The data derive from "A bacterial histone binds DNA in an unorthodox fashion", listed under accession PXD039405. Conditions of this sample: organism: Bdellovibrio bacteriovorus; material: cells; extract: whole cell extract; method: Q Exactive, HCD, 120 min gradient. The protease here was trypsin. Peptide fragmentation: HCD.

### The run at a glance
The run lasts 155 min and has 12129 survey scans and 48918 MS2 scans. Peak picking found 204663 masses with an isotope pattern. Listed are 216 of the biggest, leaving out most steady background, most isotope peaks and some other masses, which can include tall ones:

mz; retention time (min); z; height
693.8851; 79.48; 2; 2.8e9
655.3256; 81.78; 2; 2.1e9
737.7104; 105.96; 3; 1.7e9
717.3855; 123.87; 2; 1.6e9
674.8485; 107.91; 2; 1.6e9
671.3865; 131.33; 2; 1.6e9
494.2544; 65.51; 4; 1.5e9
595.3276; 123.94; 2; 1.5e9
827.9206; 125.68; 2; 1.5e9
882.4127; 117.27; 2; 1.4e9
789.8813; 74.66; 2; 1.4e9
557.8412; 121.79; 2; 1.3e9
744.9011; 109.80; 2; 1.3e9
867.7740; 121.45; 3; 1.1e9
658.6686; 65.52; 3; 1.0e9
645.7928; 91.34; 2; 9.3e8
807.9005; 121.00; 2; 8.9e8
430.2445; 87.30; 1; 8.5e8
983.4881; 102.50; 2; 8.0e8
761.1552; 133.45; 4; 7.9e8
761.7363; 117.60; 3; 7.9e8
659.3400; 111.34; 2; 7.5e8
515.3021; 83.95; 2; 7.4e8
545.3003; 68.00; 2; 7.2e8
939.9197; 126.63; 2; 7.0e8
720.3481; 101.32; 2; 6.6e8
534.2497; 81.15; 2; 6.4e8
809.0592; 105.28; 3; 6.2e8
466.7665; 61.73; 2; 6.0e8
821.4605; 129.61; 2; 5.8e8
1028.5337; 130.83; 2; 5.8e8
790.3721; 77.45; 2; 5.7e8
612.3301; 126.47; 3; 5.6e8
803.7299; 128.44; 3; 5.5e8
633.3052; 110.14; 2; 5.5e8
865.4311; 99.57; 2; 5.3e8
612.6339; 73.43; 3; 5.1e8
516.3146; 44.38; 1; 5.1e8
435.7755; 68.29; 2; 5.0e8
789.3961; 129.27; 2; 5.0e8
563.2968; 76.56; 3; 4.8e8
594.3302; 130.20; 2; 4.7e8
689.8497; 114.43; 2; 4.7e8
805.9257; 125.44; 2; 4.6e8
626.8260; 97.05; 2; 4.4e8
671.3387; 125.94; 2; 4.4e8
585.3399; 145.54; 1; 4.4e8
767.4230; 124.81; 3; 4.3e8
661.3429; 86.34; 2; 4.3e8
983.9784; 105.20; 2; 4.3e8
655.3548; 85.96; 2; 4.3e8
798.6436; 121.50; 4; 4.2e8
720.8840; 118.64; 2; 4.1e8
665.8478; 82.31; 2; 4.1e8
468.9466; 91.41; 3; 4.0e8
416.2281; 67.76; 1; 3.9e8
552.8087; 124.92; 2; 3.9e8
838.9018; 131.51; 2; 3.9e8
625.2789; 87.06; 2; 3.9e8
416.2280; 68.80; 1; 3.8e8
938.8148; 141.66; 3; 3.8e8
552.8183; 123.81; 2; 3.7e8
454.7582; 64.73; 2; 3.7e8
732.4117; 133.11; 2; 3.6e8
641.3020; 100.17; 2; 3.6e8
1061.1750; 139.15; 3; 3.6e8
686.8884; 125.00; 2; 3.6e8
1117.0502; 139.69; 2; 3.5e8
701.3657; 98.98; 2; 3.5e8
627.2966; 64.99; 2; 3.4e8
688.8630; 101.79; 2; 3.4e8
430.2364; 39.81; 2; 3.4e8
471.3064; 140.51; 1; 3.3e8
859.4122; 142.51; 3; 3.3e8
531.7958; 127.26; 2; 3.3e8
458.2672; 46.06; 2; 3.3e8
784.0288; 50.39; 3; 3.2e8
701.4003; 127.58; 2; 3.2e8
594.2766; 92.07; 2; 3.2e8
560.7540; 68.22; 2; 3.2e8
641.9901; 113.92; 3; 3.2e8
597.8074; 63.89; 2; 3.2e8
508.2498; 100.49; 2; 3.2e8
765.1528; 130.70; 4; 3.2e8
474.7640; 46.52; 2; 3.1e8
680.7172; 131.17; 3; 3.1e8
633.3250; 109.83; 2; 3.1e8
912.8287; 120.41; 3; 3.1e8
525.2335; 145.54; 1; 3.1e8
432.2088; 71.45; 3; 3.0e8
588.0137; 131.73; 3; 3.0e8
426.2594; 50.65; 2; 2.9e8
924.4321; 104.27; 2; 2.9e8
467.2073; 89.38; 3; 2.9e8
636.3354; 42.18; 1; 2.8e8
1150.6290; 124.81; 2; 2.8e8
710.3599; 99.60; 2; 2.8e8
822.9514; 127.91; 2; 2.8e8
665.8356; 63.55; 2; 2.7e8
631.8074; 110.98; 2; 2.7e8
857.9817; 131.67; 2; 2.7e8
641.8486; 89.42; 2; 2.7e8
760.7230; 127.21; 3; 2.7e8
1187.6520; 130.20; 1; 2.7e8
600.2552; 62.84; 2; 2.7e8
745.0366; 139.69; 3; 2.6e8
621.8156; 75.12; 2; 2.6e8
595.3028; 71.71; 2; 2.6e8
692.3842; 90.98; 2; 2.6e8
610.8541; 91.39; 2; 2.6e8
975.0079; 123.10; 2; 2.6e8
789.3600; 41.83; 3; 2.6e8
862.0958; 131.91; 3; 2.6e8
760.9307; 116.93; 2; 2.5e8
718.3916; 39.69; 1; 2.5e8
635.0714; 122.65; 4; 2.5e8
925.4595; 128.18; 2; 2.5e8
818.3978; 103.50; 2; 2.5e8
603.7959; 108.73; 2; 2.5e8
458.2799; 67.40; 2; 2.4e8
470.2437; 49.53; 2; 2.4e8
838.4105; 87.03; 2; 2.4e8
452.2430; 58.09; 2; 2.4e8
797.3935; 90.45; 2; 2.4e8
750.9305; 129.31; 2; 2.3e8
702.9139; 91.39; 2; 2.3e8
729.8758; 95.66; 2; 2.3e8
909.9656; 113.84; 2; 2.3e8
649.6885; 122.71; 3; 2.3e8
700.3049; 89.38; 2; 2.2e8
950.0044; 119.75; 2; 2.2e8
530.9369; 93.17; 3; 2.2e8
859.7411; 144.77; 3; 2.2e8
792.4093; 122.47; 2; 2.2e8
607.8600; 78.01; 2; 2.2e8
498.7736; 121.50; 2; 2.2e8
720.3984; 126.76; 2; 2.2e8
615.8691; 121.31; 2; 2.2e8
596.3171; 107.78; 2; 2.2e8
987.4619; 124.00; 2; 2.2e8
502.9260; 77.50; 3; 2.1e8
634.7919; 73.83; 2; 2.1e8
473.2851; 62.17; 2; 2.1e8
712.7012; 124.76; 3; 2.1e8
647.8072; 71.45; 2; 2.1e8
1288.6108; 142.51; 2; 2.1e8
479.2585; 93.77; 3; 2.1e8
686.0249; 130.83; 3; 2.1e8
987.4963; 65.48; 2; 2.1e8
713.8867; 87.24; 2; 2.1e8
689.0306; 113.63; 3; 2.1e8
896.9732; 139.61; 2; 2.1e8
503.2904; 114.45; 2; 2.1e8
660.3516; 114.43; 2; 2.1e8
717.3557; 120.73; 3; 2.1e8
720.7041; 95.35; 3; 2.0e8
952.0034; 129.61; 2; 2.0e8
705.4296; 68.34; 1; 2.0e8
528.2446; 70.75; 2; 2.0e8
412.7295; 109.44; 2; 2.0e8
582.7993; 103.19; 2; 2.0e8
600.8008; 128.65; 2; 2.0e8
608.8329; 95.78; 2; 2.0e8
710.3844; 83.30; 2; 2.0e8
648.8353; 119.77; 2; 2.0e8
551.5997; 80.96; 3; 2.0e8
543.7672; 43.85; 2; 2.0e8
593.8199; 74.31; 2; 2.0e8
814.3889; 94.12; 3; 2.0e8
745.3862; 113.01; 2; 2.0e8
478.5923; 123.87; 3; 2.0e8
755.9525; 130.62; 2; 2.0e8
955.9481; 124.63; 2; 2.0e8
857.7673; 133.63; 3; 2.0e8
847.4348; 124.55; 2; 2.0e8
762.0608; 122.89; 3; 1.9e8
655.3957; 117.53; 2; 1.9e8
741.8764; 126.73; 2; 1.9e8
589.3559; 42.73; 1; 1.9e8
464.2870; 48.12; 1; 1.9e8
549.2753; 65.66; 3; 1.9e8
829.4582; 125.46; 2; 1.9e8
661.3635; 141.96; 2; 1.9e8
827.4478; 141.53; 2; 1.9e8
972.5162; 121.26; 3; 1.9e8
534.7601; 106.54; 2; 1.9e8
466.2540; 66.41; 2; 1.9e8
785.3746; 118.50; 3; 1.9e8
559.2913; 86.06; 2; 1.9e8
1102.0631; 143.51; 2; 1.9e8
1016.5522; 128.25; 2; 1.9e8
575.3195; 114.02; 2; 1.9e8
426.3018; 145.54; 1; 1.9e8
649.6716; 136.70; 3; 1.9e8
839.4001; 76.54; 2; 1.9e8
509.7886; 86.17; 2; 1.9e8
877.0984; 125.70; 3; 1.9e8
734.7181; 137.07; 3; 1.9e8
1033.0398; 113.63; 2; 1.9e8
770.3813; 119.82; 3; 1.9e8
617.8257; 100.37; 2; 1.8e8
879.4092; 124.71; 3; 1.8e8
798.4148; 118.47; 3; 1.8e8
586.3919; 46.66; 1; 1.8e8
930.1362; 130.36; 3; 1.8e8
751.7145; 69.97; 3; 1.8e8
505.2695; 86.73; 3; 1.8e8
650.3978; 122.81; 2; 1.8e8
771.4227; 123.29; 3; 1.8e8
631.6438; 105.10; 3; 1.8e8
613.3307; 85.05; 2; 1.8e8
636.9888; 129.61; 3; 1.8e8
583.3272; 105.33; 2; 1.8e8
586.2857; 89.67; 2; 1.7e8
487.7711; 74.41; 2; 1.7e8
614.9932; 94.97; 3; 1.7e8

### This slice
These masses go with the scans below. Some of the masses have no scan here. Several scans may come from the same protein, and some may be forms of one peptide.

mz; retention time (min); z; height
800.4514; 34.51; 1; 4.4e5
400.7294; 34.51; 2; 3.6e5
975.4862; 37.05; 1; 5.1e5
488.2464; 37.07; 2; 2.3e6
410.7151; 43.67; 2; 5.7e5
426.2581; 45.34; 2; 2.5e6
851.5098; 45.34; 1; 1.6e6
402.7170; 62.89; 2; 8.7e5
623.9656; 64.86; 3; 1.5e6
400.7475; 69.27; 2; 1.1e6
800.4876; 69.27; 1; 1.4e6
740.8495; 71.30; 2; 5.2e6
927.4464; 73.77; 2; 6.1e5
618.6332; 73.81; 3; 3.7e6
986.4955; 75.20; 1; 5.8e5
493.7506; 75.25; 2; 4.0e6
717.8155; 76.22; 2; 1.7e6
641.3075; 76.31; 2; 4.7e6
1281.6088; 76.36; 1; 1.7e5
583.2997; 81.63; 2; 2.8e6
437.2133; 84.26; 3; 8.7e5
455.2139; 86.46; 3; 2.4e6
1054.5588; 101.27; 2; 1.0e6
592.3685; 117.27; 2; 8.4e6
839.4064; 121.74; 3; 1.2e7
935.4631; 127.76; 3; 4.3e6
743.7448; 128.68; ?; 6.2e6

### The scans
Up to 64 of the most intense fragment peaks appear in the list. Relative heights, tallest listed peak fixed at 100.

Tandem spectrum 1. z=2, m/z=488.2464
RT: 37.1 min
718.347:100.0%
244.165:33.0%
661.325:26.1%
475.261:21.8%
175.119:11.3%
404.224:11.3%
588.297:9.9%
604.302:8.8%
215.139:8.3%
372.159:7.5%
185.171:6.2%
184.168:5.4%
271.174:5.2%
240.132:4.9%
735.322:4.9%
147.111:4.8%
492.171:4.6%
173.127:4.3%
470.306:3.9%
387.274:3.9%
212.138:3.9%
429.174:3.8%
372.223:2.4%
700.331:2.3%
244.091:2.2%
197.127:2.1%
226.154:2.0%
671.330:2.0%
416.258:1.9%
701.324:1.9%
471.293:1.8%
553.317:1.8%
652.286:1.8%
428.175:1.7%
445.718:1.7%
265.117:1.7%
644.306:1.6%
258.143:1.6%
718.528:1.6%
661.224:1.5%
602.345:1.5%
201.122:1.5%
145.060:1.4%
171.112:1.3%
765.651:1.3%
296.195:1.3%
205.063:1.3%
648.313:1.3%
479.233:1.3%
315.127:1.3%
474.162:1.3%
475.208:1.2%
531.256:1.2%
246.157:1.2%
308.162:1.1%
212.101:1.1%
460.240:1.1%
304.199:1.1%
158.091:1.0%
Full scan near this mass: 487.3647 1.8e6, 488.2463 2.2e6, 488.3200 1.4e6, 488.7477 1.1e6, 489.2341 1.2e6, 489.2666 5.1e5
Suggested sequence: GSIGGEAGTAR
ID confidence: near certain, 99%
From: UDP-N-acetylmuramoyl-tripeptide--D-alanyl-D-alanine ligase (murF, Q6MIF5)
Ions assigned: 145.060 b2 | 158.091 y1-17 | 171.112 internal IG | 173.127 internal SI-28 | 175.119 y1 | 201.122 internal SI | 240.132 b3-18 | 244.091 internal GGE | 246.157 y2 | 258.143 b3 | 315.127 internal GGEA | 404.224 y4 | 475.261 y5 | 604.302 y6 | 644.306 y7-17 | 661.325 y7 | 700.331 y8-18 | 701.324 y8-17 | 718.347 y8

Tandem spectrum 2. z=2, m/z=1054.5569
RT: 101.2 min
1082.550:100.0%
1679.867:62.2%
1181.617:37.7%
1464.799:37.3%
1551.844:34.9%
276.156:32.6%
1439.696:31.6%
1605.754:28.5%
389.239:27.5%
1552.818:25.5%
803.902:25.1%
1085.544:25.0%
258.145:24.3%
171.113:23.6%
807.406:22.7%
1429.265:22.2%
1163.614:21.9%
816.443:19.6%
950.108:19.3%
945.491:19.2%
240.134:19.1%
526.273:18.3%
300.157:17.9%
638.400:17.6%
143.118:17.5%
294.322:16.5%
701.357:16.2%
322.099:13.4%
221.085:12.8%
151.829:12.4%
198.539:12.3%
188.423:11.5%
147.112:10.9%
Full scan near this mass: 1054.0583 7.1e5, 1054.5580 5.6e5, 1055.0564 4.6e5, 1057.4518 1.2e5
Suggested sequence: AVEQGASGLLVHEENALIEK picked at isotope +1
ID confidence: near certain, 99%
From: UDP-N-acetylmuramoyl-tripeptide--D-alanyl-D-alanine ligase (murF, Q6MIF5)
Ions assigned: 143.118 a2 | 147.112 y1 | 171.113 b2 | 258.145 y2-18 | 276.156 y2 | 300.157 b3 | 389.239 y3 | 816.443 y7 | 945.491 y8 | 1082.550 y9 | 1163.614 y10-18 | 1181.617 y10 | 1464.799 y13 | 1551.844 y14 | 1679.867 y16

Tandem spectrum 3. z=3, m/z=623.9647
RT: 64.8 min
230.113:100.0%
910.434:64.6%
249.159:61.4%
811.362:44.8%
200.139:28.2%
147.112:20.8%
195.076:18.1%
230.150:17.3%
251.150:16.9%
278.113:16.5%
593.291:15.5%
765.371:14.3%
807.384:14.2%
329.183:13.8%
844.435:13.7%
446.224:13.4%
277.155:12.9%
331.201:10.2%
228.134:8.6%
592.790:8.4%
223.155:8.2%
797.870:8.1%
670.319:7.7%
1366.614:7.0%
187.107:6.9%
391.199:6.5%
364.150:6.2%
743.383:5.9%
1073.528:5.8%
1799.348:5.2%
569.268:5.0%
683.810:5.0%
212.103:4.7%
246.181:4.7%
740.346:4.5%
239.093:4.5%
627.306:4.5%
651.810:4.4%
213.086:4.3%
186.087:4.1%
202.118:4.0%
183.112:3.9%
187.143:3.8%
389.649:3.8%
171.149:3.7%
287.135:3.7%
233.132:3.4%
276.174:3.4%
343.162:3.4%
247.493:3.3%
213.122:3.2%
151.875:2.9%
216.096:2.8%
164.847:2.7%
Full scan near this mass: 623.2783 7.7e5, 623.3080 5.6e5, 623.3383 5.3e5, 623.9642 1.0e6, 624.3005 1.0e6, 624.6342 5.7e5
Suggested sequence: IYNLDNTQTHNM[+15.9949]YVK
ID confidence: near certain, 99%
From: UDP-N-acetylmuramoyl-tripeptide--D-alanyl-D-alanine ligase (murF, Q6MIF5)
Ions assigned: 147.112 y1 | 246.181 y2 | 249.159 a2 | 277.155 b2 | 343.162 internal NLD | 391.199 b3 | 569.268 y9(2+) | 651.810 y11-64(2+) | 670.319 y5 | 683.810 y11(2+) | 740.346 y12(2+) | 743.383 y6-64 | 807.384 y6 | 844.435 y7-64 | 1366.614 y11

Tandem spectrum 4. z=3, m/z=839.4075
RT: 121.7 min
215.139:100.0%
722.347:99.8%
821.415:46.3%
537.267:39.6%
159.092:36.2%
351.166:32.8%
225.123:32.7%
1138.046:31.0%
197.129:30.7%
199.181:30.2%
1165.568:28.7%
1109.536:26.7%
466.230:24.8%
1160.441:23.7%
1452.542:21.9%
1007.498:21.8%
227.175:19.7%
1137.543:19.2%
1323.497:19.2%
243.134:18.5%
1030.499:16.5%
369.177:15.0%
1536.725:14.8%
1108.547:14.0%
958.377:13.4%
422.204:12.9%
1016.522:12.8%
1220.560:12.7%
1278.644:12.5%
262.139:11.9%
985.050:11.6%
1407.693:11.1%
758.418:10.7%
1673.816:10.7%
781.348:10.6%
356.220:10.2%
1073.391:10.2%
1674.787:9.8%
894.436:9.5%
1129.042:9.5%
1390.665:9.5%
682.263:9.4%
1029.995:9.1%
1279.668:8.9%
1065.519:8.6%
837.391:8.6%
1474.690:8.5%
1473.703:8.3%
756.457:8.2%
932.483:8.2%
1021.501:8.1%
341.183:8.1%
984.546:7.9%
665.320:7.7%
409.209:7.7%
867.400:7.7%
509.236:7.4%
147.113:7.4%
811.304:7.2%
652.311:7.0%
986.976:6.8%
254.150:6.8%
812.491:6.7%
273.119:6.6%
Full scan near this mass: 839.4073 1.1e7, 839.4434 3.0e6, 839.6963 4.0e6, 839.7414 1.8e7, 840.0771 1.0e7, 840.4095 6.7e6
Suggested sequence: ELGSASANLHEELGTWVGQAGFDK
ID confidence: near certain, 99%
From: UDP-N-acetylmuramoyl-tripeptide--D-alanyl-D-alanine ligase (murF, Q6MIF5)
Ions assigned: 147.113 y1 | 159.092 imm. W | 215.139 a2 | 225.123 b2-18 | 243.134 b2 | 262.139 y2 | 273.119 internal SAN | 369.177 b4-18 | 409.209 y3 | 466.230 y4 | 509.236 internal LHEE | 537.267 y5 | 665.320 y6 | 722.347 y7 | 821.415 y8 | 837.391 y15(2+) | 1007.498 y9 | 1021.501 y19-17(2+) | 1029.995 y19(2+) | 1030.499 y19(2+) M+1 | 1065.519 y20(2+) | 1108.547 y10 | 1109.536 b11 | 1129.042 y22-17(2+) | 1137.543 y22(2+) | 1138.046 y22(2+) M+1 | 1165.568 y11 | 1220.560 b12-18 | 1278.644 y12 | 1390.665 b14-18 | 1407.693 y13 | 1536.725 y14 | 1673.816 y15

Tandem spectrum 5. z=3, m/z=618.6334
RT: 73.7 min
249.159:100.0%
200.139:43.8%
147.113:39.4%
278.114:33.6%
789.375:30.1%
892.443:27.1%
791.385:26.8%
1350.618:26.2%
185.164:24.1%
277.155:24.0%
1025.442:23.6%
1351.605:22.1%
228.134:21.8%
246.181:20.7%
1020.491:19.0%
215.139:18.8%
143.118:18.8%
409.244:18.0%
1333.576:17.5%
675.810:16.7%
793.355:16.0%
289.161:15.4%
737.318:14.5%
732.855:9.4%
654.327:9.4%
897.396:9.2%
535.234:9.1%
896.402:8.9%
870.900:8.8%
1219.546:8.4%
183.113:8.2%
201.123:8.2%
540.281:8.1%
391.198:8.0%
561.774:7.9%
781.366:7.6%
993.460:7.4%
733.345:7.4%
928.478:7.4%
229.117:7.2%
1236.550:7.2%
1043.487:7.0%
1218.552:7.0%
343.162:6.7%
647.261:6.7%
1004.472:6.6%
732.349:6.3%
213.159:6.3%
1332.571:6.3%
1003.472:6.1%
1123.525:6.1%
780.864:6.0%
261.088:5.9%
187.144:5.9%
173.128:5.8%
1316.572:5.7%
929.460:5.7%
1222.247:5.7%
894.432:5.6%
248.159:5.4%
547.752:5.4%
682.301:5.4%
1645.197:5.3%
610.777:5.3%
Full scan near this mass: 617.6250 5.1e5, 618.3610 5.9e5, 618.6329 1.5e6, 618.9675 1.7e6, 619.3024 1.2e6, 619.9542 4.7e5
Compared with scan 3, this peptide measures about 15.99 Da lighter. Recurring here: scan 3's b2, b3, y1 and y2. Shifted by that mass, divided by the ion's charge: that scan's y5 to 654.327, y6 to 791.385, y11 to 1350.618, y11(2+) to 675.810, y12(2+) to 732.349.
Suggested sequence: IYNLDNTQTHNMYVK
ID confidence: near certain, 99%
From: UDP-N-acetylmuramoyl-tripeptide--D-alanyl-D-alanine ligase (murF, Q6MIF5)
Ions assigned: 147.113 y1 | 200.139 internal NL-28 | 201.123 internal LD-28 | 228.134 internal NL | 229.117 internal LD | 246.181 y2 | 249.159 a2 | 277.155 b2 | 278.114 internal YN | 343.162 internal NLD | 391.198 b3 | 409.244 y3 | 540.281 y4 | 654.327 y5 | 675.810 y11(2+) | 732.349 y12(2+) | 732.855 y12(2+) M+1 | 733.345 b6 | 780.864 y13-17(2+) | 781.366 y13-17(2+) M+1 | 789.375 y13(2+) | 791.385 y6 | 870.900 y14(2+) | 892.443 y7 | 1003.472 y8-17 | 1004.472 y8-17 M+1 | 1020.491 y8 | 1218.552 y10-17 | 1219.546 y10-17 M+1 | 1333.576 y11-17 | 1350.618 y11

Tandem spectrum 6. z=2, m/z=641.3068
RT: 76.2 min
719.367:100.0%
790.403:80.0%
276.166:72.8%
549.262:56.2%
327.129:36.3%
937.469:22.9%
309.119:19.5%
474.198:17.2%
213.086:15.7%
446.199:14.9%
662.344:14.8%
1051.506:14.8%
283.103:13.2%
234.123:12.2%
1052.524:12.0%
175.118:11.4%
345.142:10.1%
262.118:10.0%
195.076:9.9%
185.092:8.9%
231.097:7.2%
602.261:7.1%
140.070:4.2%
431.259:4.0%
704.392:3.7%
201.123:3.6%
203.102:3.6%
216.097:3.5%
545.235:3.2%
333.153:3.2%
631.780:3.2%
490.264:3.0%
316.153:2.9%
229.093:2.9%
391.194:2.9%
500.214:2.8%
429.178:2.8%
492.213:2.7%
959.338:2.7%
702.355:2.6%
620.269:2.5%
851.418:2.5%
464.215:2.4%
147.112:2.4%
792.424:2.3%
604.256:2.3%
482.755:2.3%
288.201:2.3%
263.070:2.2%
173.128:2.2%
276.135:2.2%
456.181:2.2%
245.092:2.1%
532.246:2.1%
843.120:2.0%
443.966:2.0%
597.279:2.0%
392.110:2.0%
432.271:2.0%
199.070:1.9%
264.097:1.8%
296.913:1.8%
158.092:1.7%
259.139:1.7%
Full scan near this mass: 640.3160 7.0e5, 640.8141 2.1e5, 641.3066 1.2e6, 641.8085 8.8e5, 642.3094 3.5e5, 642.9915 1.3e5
Suggested sequence: ETNFAGIGTDTR
ID confidence: near certain, 99%
From: UDP-N-acetylmuramoyl-tripeptide--D-alanyl-D-alanine ligase (murF, Q6MIF5)
Ions assigned: 158.092 y1-17 | 175.118 y1 | 203.102 a2 | 213.086 b2-18 | 216.097 internal TN | 231.097 b2 | 234.123 internal NF-28 | 259.139 y2-17 | 262.118 internal NF | 276.135 internal FAG | 276.166 y2 | 327.129 b3-18 | 333.153 internal NFA | 345.142 b3 | 391.194 y3 | 464.215 a4 | 474.198 b4-18 | 492.213 b4 | 545.235 b5-18 | 549.262 y5 | 602.261 b6-18 | 620.269 b6 | 662.344 y6 | 719.367 y7 | 790.403 y8 | 937.469 y9 | 1051.506 y10

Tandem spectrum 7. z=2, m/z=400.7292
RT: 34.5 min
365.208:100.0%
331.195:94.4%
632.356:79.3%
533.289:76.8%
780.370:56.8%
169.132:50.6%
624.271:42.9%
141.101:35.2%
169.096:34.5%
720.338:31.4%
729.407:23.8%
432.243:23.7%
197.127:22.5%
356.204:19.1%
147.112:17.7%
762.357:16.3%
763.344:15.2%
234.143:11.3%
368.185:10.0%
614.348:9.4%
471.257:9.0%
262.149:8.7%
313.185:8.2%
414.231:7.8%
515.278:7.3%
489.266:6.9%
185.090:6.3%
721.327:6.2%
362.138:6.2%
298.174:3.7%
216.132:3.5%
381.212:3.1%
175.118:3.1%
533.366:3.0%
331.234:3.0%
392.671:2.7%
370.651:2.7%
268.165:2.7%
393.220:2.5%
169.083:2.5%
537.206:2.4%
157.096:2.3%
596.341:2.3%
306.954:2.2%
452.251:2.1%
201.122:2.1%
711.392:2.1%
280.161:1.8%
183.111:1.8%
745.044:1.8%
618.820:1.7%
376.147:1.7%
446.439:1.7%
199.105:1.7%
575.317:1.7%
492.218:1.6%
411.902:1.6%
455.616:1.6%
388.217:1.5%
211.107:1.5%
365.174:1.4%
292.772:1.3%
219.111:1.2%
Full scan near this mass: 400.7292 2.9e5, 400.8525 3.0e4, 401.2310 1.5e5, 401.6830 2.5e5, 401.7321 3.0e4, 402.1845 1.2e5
Suggested sequence: APVTTPSK
ID confidence: near certain, 99%
From: Lipoprotein (Bd3199, Q6MIF9)
Ions assigned: 141.101 a2 | 147.112 y1 | 157.096 internal PS-28 | 169.096 b2 | 169.132 internal PV-28 | 183.111 internal VT-18 | 185.090 internal PS | 197.127 internal PV | 199.105 internal TP | 201.122 internal VT | 216.132 y2-18 | 234.143 y2 | 268.165 b3 | 280.161 internal PVT-18 | 298.174 internal PVT | 313.185 y3-18 | 331.195 y3 | 356.204 y7-18(2+) | 365.208 y7(2+) | 414.231 y4-18 | 432.243 y4 | 452.251 b5-18 | 515.278 y5-18 | 533.289 y5 | 614.348 y6-18 | 632.356 y6 | 711.392 y7-18 | 729.407 y7

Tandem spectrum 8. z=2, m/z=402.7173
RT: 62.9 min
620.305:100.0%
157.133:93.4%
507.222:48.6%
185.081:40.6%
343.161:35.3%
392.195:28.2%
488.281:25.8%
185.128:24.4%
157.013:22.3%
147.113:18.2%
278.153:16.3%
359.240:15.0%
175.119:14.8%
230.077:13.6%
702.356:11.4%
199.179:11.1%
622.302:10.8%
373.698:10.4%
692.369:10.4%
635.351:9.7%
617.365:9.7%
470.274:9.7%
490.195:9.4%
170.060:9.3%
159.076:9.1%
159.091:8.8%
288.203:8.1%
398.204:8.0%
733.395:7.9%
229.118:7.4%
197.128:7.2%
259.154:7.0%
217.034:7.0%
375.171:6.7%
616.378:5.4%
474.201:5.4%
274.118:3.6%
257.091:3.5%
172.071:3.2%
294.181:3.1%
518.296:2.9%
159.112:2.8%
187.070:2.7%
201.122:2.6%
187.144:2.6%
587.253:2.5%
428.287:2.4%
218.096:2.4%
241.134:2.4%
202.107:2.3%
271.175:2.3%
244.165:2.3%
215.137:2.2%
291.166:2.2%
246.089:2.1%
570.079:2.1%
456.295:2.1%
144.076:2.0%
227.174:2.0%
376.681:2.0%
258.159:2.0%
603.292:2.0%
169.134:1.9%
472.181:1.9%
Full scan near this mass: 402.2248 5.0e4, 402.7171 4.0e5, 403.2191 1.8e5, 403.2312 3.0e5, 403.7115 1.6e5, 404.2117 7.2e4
Suggested sequence: ALIDNMK
ID confidence: near certain, 99%
From: UDP-N-acetylmuramoyl-tripeptide--D-alanyl-D-alanine ligase (murF, Q6MIF5)
Ions assigned: 147.113 y1 | 157.133 a2 | 185.128 b2 | 199.179 internal LI-28 | 201.122 internal ID-28 | 218.096 internal NM-28 | 227.174 internal LI | 229.118 internal ID | 230.077 internal DN | 246.089 internal NM | 278.153 y2 | 343.161 internal IDN | 375.171 y3-17 | 392.195 y3 | 474.201 internal IDNM | 490.195 y4-17 | 507.222 y4 | 620.305 y5 | 733.395 y6

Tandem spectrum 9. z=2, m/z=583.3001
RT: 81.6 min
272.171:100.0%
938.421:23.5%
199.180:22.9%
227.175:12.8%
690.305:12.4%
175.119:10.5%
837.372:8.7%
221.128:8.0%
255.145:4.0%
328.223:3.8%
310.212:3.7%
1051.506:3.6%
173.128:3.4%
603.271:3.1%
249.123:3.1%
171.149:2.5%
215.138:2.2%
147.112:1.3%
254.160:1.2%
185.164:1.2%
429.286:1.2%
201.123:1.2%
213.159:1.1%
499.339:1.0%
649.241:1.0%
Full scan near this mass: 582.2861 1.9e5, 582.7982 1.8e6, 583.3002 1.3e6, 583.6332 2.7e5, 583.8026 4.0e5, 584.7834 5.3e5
Suggested sequence: ILTFSSEDPR picked at isotope +1
ID confidence: very likely, 95%
From: UDP-N-acetylmuramoyl-tripeptide--D-alanyl-D-alanine ligase (murF, Q6MIF5)
Ions assigned: 175.119 y1 | 199.180 a2 | 215.138 internal LT | 221.128 internal TF-28 | 227.175 b2 | 249.123 internal TF | 254.160 y2-18 | 255.145 y2-17 | 272.171 y2 | 310.212 b3-18 | 328.223 b3 | 603.271 y5 | 690.305 y6 | 837.372 y7 | 938.421 y8 | 1051.506 y9

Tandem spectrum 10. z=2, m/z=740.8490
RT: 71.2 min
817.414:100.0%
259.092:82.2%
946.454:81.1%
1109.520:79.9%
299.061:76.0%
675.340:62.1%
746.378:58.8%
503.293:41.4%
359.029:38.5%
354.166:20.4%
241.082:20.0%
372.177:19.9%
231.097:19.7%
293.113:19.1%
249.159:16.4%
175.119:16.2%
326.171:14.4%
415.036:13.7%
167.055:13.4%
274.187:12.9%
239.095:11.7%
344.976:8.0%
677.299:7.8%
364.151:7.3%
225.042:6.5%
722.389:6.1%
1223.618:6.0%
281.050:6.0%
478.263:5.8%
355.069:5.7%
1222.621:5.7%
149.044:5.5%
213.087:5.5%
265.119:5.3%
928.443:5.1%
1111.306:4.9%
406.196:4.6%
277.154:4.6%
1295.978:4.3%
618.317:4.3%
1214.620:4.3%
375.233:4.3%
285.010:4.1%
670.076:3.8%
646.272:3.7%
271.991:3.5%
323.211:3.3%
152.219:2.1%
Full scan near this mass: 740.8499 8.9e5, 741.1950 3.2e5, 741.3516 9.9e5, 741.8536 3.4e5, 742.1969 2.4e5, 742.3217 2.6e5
Suggested sequence: EEIYEAAGDQTVR
ID confidence: near certain, 99%
From: UDP-N-acetylmuramoyl-tripeptide--D-alanyl-D-alanine ligase (murF, Q6MIF5)
Ions assigned: 175.119 y1 | 231.097 a2 | 241.082 b2-18 | 249.159 internal IY-28 | 259.092 b2 | 265.119 internal YE-28 | 274.187 y2 | 277.154 internal IY | 293.113 internal YE | 354.166 b3-18 | 364.151 internal YEA | 372.177 b3 | 375.233 y3 | 406.196 internal EIY | 503.293 y4 | 618.317 y5 | 646.272 b5-18 | 675.340 y6 | 746.378 y7 | 817.414 y8 | 928.443 y9-18 | 946.454 y9 | 1109.520 y10

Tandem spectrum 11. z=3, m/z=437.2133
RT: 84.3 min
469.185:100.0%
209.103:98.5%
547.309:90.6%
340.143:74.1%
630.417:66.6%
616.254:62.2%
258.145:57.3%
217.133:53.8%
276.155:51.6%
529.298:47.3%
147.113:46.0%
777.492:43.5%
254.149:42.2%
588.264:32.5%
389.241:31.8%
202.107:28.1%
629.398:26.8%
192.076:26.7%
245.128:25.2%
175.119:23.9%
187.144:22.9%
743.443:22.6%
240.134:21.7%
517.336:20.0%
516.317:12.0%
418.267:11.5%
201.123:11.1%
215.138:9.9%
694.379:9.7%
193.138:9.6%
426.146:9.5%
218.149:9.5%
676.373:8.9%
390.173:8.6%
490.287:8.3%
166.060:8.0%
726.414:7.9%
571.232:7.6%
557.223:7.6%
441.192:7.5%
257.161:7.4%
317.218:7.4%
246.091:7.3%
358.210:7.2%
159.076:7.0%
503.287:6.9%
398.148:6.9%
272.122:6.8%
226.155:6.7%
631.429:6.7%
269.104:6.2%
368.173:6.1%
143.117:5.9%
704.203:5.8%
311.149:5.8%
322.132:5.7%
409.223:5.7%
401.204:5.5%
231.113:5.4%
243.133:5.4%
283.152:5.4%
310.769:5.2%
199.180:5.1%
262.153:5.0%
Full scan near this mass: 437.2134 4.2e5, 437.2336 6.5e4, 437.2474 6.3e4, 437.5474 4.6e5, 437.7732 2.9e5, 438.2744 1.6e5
Suggested sequence: AHMEFFGTIEK
ID confidence: near certain, 99%
From: UDP-N-acetylmuramoyl-tripeptide--D-alanyl-D-alanine ligase (murF, Q6MIF5)
Ions assigned: 147.113 y1 | 159.076 internal GT | 187.144 internal TI-28 | 209.103 b2 | 215.138 internal TI | 243.133 internal IE | 258.145 y2-18 | 269.104 internal HM | 276.155 y2 | 322.132 b3-18 | 340.143 b3 | 389.241 y3 | 398.148 internal HME | 401.204 internal GTIE | 441.192 a4 | 469.185 b4 | 490.287 y4 | 529.298 y5-18 | 547.309 y5 | 588.264 a5 | 616.254 b5 | 694.379 y6

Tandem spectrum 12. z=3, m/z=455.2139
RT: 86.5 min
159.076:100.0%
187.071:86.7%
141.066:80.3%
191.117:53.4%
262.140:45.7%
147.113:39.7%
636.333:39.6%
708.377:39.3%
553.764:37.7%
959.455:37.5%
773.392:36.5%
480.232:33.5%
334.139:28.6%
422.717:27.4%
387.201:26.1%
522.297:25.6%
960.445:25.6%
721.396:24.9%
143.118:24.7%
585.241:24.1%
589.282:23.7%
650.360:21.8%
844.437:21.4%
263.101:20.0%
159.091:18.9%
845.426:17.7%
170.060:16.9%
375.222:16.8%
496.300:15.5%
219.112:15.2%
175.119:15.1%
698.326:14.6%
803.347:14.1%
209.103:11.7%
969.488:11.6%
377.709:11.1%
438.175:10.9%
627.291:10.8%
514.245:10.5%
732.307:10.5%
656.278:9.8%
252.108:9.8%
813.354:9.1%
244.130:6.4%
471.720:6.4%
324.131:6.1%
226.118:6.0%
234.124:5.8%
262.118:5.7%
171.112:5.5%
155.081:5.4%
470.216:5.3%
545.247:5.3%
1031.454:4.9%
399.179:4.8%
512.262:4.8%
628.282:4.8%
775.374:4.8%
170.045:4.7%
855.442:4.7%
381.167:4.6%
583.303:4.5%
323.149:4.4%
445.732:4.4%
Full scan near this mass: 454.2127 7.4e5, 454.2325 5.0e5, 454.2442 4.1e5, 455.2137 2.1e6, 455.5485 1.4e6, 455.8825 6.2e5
Suggested sequence: GEAFDAHNFLDK
ID confidence: near certain, 99%
From: UDP-N-acetylmuramoyl-tripeptide--D-alanyl-D-alanine ligase (murF, Q6MIF5)
Ions assigned: 147.113 y1 | 159.076 a2 | 187.071 b2 | 191.117 internal AF-28 | 209.103 internal AH | 219.112 internal AF | 234.124 internal NF-28 | 244.130 y2-18 | 252.108 internal HN | 262.118 internal NF | 262.140 y2 | 263.101 internal FD | 324.131 internal DAH | 334.139 internal AFD | 375.222 y3 | 387.201 y6(2+) | 399.179 internal HNF | 422.717 y7(2+) | 438.175 internal DAHN | 470.216 internal AHNF | 471.720 y8-17(2+) | 480.232 y8(2+) | 512.262 internal HNFL | 522.297 y4 | 545.247 y9-17(2+) | 553.764 y9(2+) | 589.282 y10(2+) | 636.333 y5 | 773.392 y6 | 844.437 y7 | 959.455 y8

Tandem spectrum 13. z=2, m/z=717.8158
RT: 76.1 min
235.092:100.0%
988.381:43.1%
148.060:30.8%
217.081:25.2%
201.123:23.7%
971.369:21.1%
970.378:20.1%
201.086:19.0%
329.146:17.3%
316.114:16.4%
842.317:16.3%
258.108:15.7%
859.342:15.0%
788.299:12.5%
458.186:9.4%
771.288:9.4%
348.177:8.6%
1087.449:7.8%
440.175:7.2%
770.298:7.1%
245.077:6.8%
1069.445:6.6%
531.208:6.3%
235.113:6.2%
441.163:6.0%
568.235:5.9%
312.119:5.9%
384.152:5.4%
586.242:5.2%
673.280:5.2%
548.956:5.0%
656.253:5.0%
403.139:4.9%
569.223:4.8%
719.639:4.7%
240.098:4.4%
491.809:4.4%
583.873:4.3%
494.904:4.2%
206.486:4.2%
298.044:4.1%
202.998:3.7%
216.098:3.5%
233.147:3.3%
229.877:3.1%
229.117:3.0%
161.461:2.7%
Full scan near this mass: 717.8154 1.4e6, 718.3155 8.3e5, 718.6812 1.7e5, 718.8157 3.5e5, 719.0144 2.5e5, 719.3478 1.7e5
Suggested sequence: QEAEQSDAEVISE
ID confidence: near certain, 99%
From: Lipoprotein (Bd3199, Q6MIF9)
Ions assigned: 148.060 y1 | 201.086 internal EA | 201.123 internal IS | 216.098 internal QS | 217.081 y2-18 | 229.117 internal EV | 235.092 y2 | 240.098 b2-18 | 258.108 b2 | 312.119 b3-17 | 316.114 internal DAE | 329.146 b3 | 348.177 y3 | 440.175 b4-18 | 441.163 b4-17 | 458.186 b4 | 568.235 b5-18 | 569.223 b5-17 | 586.242 b5 | 656.253 b6-17 | 673.280 b6 | 770.298 b7-18 | 771.288 b7-17 | 788.299 b7 | 842.317 b8-17 | 859.342 b8 | 970.378 b9-18 | 971.369 b9-17 | 988.381 b9 | 1069.445 b10-18 | 1087.449 b10

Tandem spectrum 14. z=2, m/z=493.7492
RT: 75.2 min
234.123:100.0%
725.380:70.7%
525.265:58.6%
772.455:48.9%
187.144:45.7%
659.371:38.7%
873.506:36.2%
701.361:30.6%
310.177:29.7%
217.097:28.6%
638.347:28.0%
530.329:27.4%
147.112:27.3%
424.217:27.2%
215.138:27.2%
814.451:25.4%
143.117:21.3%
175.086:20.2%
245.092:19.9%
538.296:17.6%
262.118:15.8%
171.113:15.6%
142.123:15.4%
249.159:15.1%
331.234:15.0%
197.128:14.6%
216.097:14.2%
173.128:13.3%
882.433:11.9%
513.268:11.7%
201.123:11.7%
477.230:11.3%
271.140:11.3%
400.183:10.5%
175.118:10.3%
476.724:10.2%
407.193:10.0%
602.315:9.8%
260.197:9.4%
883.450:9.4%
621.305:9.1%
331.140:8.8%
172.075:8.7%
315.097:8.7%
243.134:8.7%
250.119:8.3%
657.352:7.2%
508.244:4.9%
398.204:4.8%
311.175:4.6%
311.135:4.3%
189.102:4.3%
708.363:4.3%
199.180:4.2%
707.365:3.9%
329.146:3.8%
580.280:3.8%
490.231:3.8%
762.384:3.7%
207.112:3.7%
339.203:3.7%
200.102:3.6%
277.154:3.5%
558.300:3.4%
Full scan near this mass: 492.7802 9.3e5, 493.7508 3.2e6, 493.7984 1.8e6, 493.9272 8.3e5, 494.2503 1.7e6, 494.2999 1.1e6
Suggested sequence: NFSITNYK
ID confidence: near certain, 99%
From: Lipoprotein (Bd3199, Q6MIF9)
Ions assigned: 147.112 y1 | 234.123 a2 | 245.092 b2-17 | 262.118 b2 | 310.177 y2 | 331.140 b3-18 | 407.193 y3-17 | 424.217 y3 | 508.244 y4-17 | 525.265 y4 | 638.347 y5 | 707.365 y6-18 | 725.380 y6
Probable co-eluting peptide: ITLEAQALK (2+), giving 215.138 b2 | 260.197 y2 | 331.234 y3 | 530.329 y5 | 659.371 y6 | 772.455 y7 | 873.506 y8

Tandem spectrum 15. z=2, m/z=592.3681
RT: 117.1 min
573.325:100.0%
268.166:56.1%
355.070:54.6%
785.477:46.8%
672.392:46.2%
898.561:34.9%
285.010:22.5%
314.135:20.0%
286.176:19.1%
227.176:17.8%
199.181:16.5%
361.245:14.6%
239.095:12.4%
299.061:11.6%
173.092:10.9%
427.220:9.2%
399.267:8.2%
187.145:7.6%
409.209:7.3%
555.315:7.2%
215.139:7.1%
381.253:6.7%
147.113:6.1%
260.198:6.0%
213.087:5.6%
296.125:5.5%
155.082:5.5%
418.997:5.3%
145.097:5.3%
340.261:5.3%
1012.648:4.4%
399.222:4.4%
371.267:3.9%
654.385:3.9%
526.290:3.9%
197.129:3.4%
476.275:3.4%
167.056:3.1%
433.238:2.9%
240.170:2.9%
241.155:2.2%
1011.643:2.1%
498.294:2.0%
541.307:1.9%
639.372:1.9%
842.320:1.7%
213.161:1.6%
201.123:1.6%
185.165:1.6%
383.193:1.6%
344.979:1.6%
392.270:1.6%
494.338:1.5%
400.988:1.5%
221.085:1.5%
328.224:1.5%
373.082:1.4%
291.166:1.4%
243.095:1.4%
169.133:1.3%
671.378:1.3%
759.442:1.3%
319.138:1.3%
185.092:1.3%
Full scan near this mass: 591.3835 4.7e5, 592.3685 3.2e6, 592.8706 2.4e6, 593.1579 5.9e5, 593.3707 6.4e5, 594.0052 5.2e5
Suggested sequence: ATILLVPDTLK
ID confidence: near certain, 99%
From: UDP-N-acetylmuramoyl-tripeptide--D-alanyl-D-alanine ligase (murF, Q6MIF5)
Ions assigned: 145.097 a2 | 147.113 y1 | 155.082 b2-18 | 169.133 internal VP-28 | 173.092 b2 | 185.092 internal PD-28 | 185.165 internal LV-28 | 187.145 internal TI-28 | 197.129 internal VP | 199.181 internal IL-28 | 213.087 internal PD | 213.161 internal LV | 215.139 internal TI | 227.176 internal IL | 260.198 y2 | 268.166 b3-18 | 286.176 b3 | 296.125 internal PDT-18 | 314.135 internal PDT | 328.224 internal TIL | 340.261 internal ILL | 361.245 y3 | 381.253 b4-18 | 427.220 internal PDTL | 476.275 y4 | 494.338 b5-18 | 555.315 y5-18 | 573.325 y5 | 654.385 y6-18 | 672.392 y6 | 785.477 y7 | 898.561 y8 | 1011.643 y9

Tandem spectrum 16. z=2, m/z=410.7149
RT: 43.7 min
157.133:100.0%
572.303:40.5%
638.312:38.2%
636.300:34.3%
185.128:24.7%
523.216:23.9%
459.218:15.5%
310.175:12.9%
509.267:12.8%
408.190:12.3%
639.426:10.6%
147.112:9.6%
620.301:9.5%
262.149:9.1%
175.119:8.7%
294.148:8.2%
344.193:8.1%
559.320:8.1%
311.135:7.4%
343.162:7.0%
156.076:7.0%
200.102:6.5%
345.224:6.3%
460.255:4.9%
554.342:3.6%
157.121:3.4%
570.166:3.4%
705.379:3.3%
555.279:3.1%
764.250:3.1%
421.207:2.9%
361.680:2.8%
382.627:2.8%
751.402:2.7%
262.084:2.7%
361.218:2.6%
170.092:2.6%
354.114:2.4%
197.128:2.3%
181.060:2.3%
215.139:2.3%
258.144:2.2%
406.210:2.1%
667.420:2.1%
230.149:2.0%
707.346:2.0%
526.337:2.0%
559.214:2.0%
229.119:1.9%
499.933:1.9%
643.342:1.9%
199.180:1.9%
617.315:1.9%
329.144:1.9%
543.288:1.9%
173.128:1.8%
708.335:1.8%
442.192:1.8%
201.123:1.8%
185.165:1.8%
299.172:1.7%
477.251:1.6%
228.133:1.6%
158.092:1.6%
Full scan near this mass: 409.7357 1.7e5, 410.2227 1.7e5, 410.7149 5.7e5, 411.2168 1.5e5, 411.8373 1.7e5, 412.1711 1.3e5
Against scan 8, the neutral mass is about 16.00 Da heavier. The peaks in common include that scan's b2 and y1. Shifted by that mass: scan 8's y2 to 294.148, y3 to 408.190, y4 to 523.216, y5 to 636.300.
Suggested sequence: ALIDNM[+15.9949]K
ID confidence: near certain, 99%
From: UDP-N-acetylmuramoyl-tripeptide--D-alanyl-D-alanine ligase (murF, Q6MIF5)
Ions assigned: 147.112 y1 | 157.133 a2 | 185.128 b2 | 201.123 internal ID-28 | 229.119 internal ID | 230.149 y2-64 | 262.084 internal NM[+15.9949] | 294.148 y2 | 343.162 internal IDN | 344.193 y3-64 | 408.190 y3 | 459.218 y4-64 | 509.267 b5-18 | 523.216 y4 | 572.303 y5-64 | 636.300 y5

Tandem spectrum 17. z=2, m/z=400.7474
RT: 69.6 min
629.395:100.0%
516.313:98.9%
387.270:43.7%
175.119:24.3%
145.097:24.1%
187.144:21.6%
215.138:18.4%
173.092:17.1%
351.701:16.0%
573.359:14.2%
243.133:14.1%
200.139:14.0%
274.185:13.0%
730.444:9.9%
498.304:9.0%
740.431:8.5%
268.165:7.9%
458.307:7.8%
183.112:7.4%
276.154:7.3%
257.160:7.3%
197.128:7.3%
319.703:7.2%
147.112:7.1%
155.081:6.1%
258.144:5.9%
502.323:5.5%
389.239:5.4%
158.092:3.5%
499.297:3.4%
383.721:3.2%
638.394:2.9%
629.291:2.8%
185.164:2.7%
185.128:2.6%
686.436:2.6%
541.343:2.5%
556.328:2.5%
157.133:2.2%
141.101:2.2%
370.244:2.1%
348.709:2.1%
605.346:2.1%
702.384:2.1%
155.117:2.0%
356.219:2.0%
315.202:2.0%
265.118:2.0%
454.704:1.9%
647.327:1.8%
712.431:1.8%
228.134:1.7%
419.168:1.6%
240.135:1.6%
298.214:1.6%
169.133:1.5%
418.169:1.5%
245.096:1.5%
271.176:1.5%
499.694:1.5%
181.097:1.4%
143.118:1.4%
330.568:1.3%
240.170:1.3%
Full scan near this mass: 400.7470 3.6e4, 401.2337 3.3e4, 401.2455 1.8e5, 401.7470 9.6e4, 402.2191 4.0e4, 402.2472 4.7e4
Suggested sequence: NLALIEK
ID confidence: very likely, 90%
From: UDP-N-acetylmuramoyl-tripeptide--D-alanyl-D-alanine ligase (murF, Q6MIF5)
Ions assigned: 147.112 y1 | 200.139 a2 | 228.134 b2 | 258.144 y2-18 | 271.176 a3 | 276.154 y2 | 389.239 y3 | 502.323 y4 | 556.328 y5-17 | 573.359 y5 | 686.436 y6

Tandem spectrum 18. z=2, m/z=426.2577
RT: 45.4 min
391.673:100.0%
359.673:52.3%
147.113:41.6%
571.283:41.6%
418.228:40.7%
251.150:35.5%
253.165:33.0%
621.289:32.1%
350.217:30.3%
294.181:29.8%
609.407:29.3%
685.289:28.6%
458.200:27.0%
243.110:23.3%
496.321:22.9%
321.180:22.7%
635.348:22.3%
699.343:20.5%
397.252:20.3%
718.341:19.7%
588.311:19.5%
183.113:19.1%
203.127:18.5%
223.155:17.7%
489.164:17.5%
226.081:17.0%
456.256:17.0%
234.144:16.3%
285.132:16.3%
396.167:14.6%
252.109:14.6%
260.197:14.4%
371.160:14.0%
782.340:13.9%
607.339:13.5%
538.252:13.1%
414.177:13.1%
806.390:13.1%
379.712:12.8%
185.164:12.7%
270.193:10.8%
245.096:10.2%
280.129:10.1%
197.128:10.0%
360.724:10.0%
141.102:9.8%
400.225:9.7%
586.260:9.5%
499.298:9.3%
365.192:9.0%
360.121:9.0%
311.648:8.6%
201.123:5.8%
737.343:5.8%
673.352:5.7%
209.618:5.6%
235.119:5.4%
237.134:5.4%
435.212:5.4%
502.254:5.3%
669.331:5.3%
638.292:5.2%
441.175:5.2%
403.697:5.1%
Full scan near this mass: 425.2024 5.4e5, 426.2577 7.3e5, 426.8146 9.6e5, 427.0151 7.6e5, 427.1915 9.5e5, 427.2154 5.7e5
Suggested sequence: NQLVHLK
ID confidence: near certain, 99%
From: UDP-N-acetylmuramoyl-tripeptide--D-alanyl-D-alanine ligase (murF, Q6MIF5)
Ions assigned: 147.113 y1 | 226.081 b2-17 | 243.110 b2 | 260.197 y2 | 360.724 y6-17(2+) | 397.252 y3 | 496.321 y4 | 609.407 y5
Probable co-eluting peptide: IREGDQVEFHLHNHPSSK (5+), giving 234.144 y2 | 270.193 b2 | 418.228 y4 | 456.256 b4 | 571.283 b5 | 669.331 y6 | 699.343 b6 | 806.390 y7

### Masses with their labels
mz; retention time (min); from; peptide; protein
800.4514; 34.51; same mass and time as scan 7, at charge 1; APVTTPSK; Lipoprotein (Q6MIF9)
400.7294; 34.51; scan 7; APVTTPSK; Lipoprotein (Q6MIF9)
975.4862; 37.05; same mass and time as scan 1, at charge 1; GSIGGEAGTAR; murF
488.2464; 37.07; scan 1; GSIGGEAGTAR; murF
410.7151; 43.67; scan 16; ALIDNM[+15.9949]K; murF
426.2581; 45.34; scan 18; NQLVHLK; murF
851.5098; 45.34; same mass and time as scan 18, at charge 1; NQLVHLK; murF
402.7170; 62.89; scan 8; ALIDNMK; murF
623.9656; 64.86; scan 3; IYNLDNTQTHNM[+15.9949]YVK; murF
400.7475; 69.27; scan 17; NLALIEK; murF
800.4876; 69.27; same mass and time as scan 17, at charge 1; NLALIEK; murF
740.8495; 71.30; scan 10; EEIYEAAGDQTVR; murF
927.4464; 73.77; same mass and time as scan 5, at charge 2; IYNLDNTQTHNMYVK; murF
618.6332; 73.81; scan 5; IYNLDNTQTHNMYVK; murF
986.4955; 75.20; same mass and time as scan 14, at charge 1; NFSITNYK; Lipoprotein (Q6MIF9)
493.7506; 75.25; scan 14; NFSITNYK; Lipoprotein (Q6MIF9)
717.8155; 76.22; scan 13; QEAEQSDAEVISE; Lipoprotein (Q6MIF9)
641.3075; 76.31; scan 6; ETNFAGIGTDTR; murF
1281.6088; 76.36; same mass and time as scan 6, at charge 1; ETNFAGIGTDTR; murF
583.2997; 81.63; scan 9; ILTFSSEDPR picked at isotope +1; murF
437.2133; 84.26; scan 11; AHMEFFGTIEK; murF
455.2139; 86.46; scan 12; GEAFDAHNFLDK; murF
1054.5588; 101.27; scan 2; AVEQGASGLLVHEENALIEK picked at isotope +1; murF
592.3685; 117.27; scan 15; ATILLVPDTLK; murF
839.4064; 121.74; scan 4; ELGSASANLHEELGTWVGQAGFDK; murF
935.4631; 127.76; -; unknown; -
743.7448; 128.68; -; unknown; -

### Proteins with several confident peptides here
- Scans 1, 2, 3, 4, 5, 6, 8, 9, 10, 11, 12, 15, 16, 17 and 18: 13 peptides of UDP-N-acetylmuramoyl-tripeptide--D-alanyl-D-alanine ligase (murF, Q6MIF5). These scans cover residues 22-33, 46-77, 82-92, 194-204, 210-237, 247-256, 275-285, 328-334, 353-359, 376-399 and 421-427 of its 473 residues.
- Scans 7, 13 and 14: 3 peptides of Lipoprotein (Bd3199, Q6MIF9). These scans cover residues 80-87 and 114-134 of its 134 residues.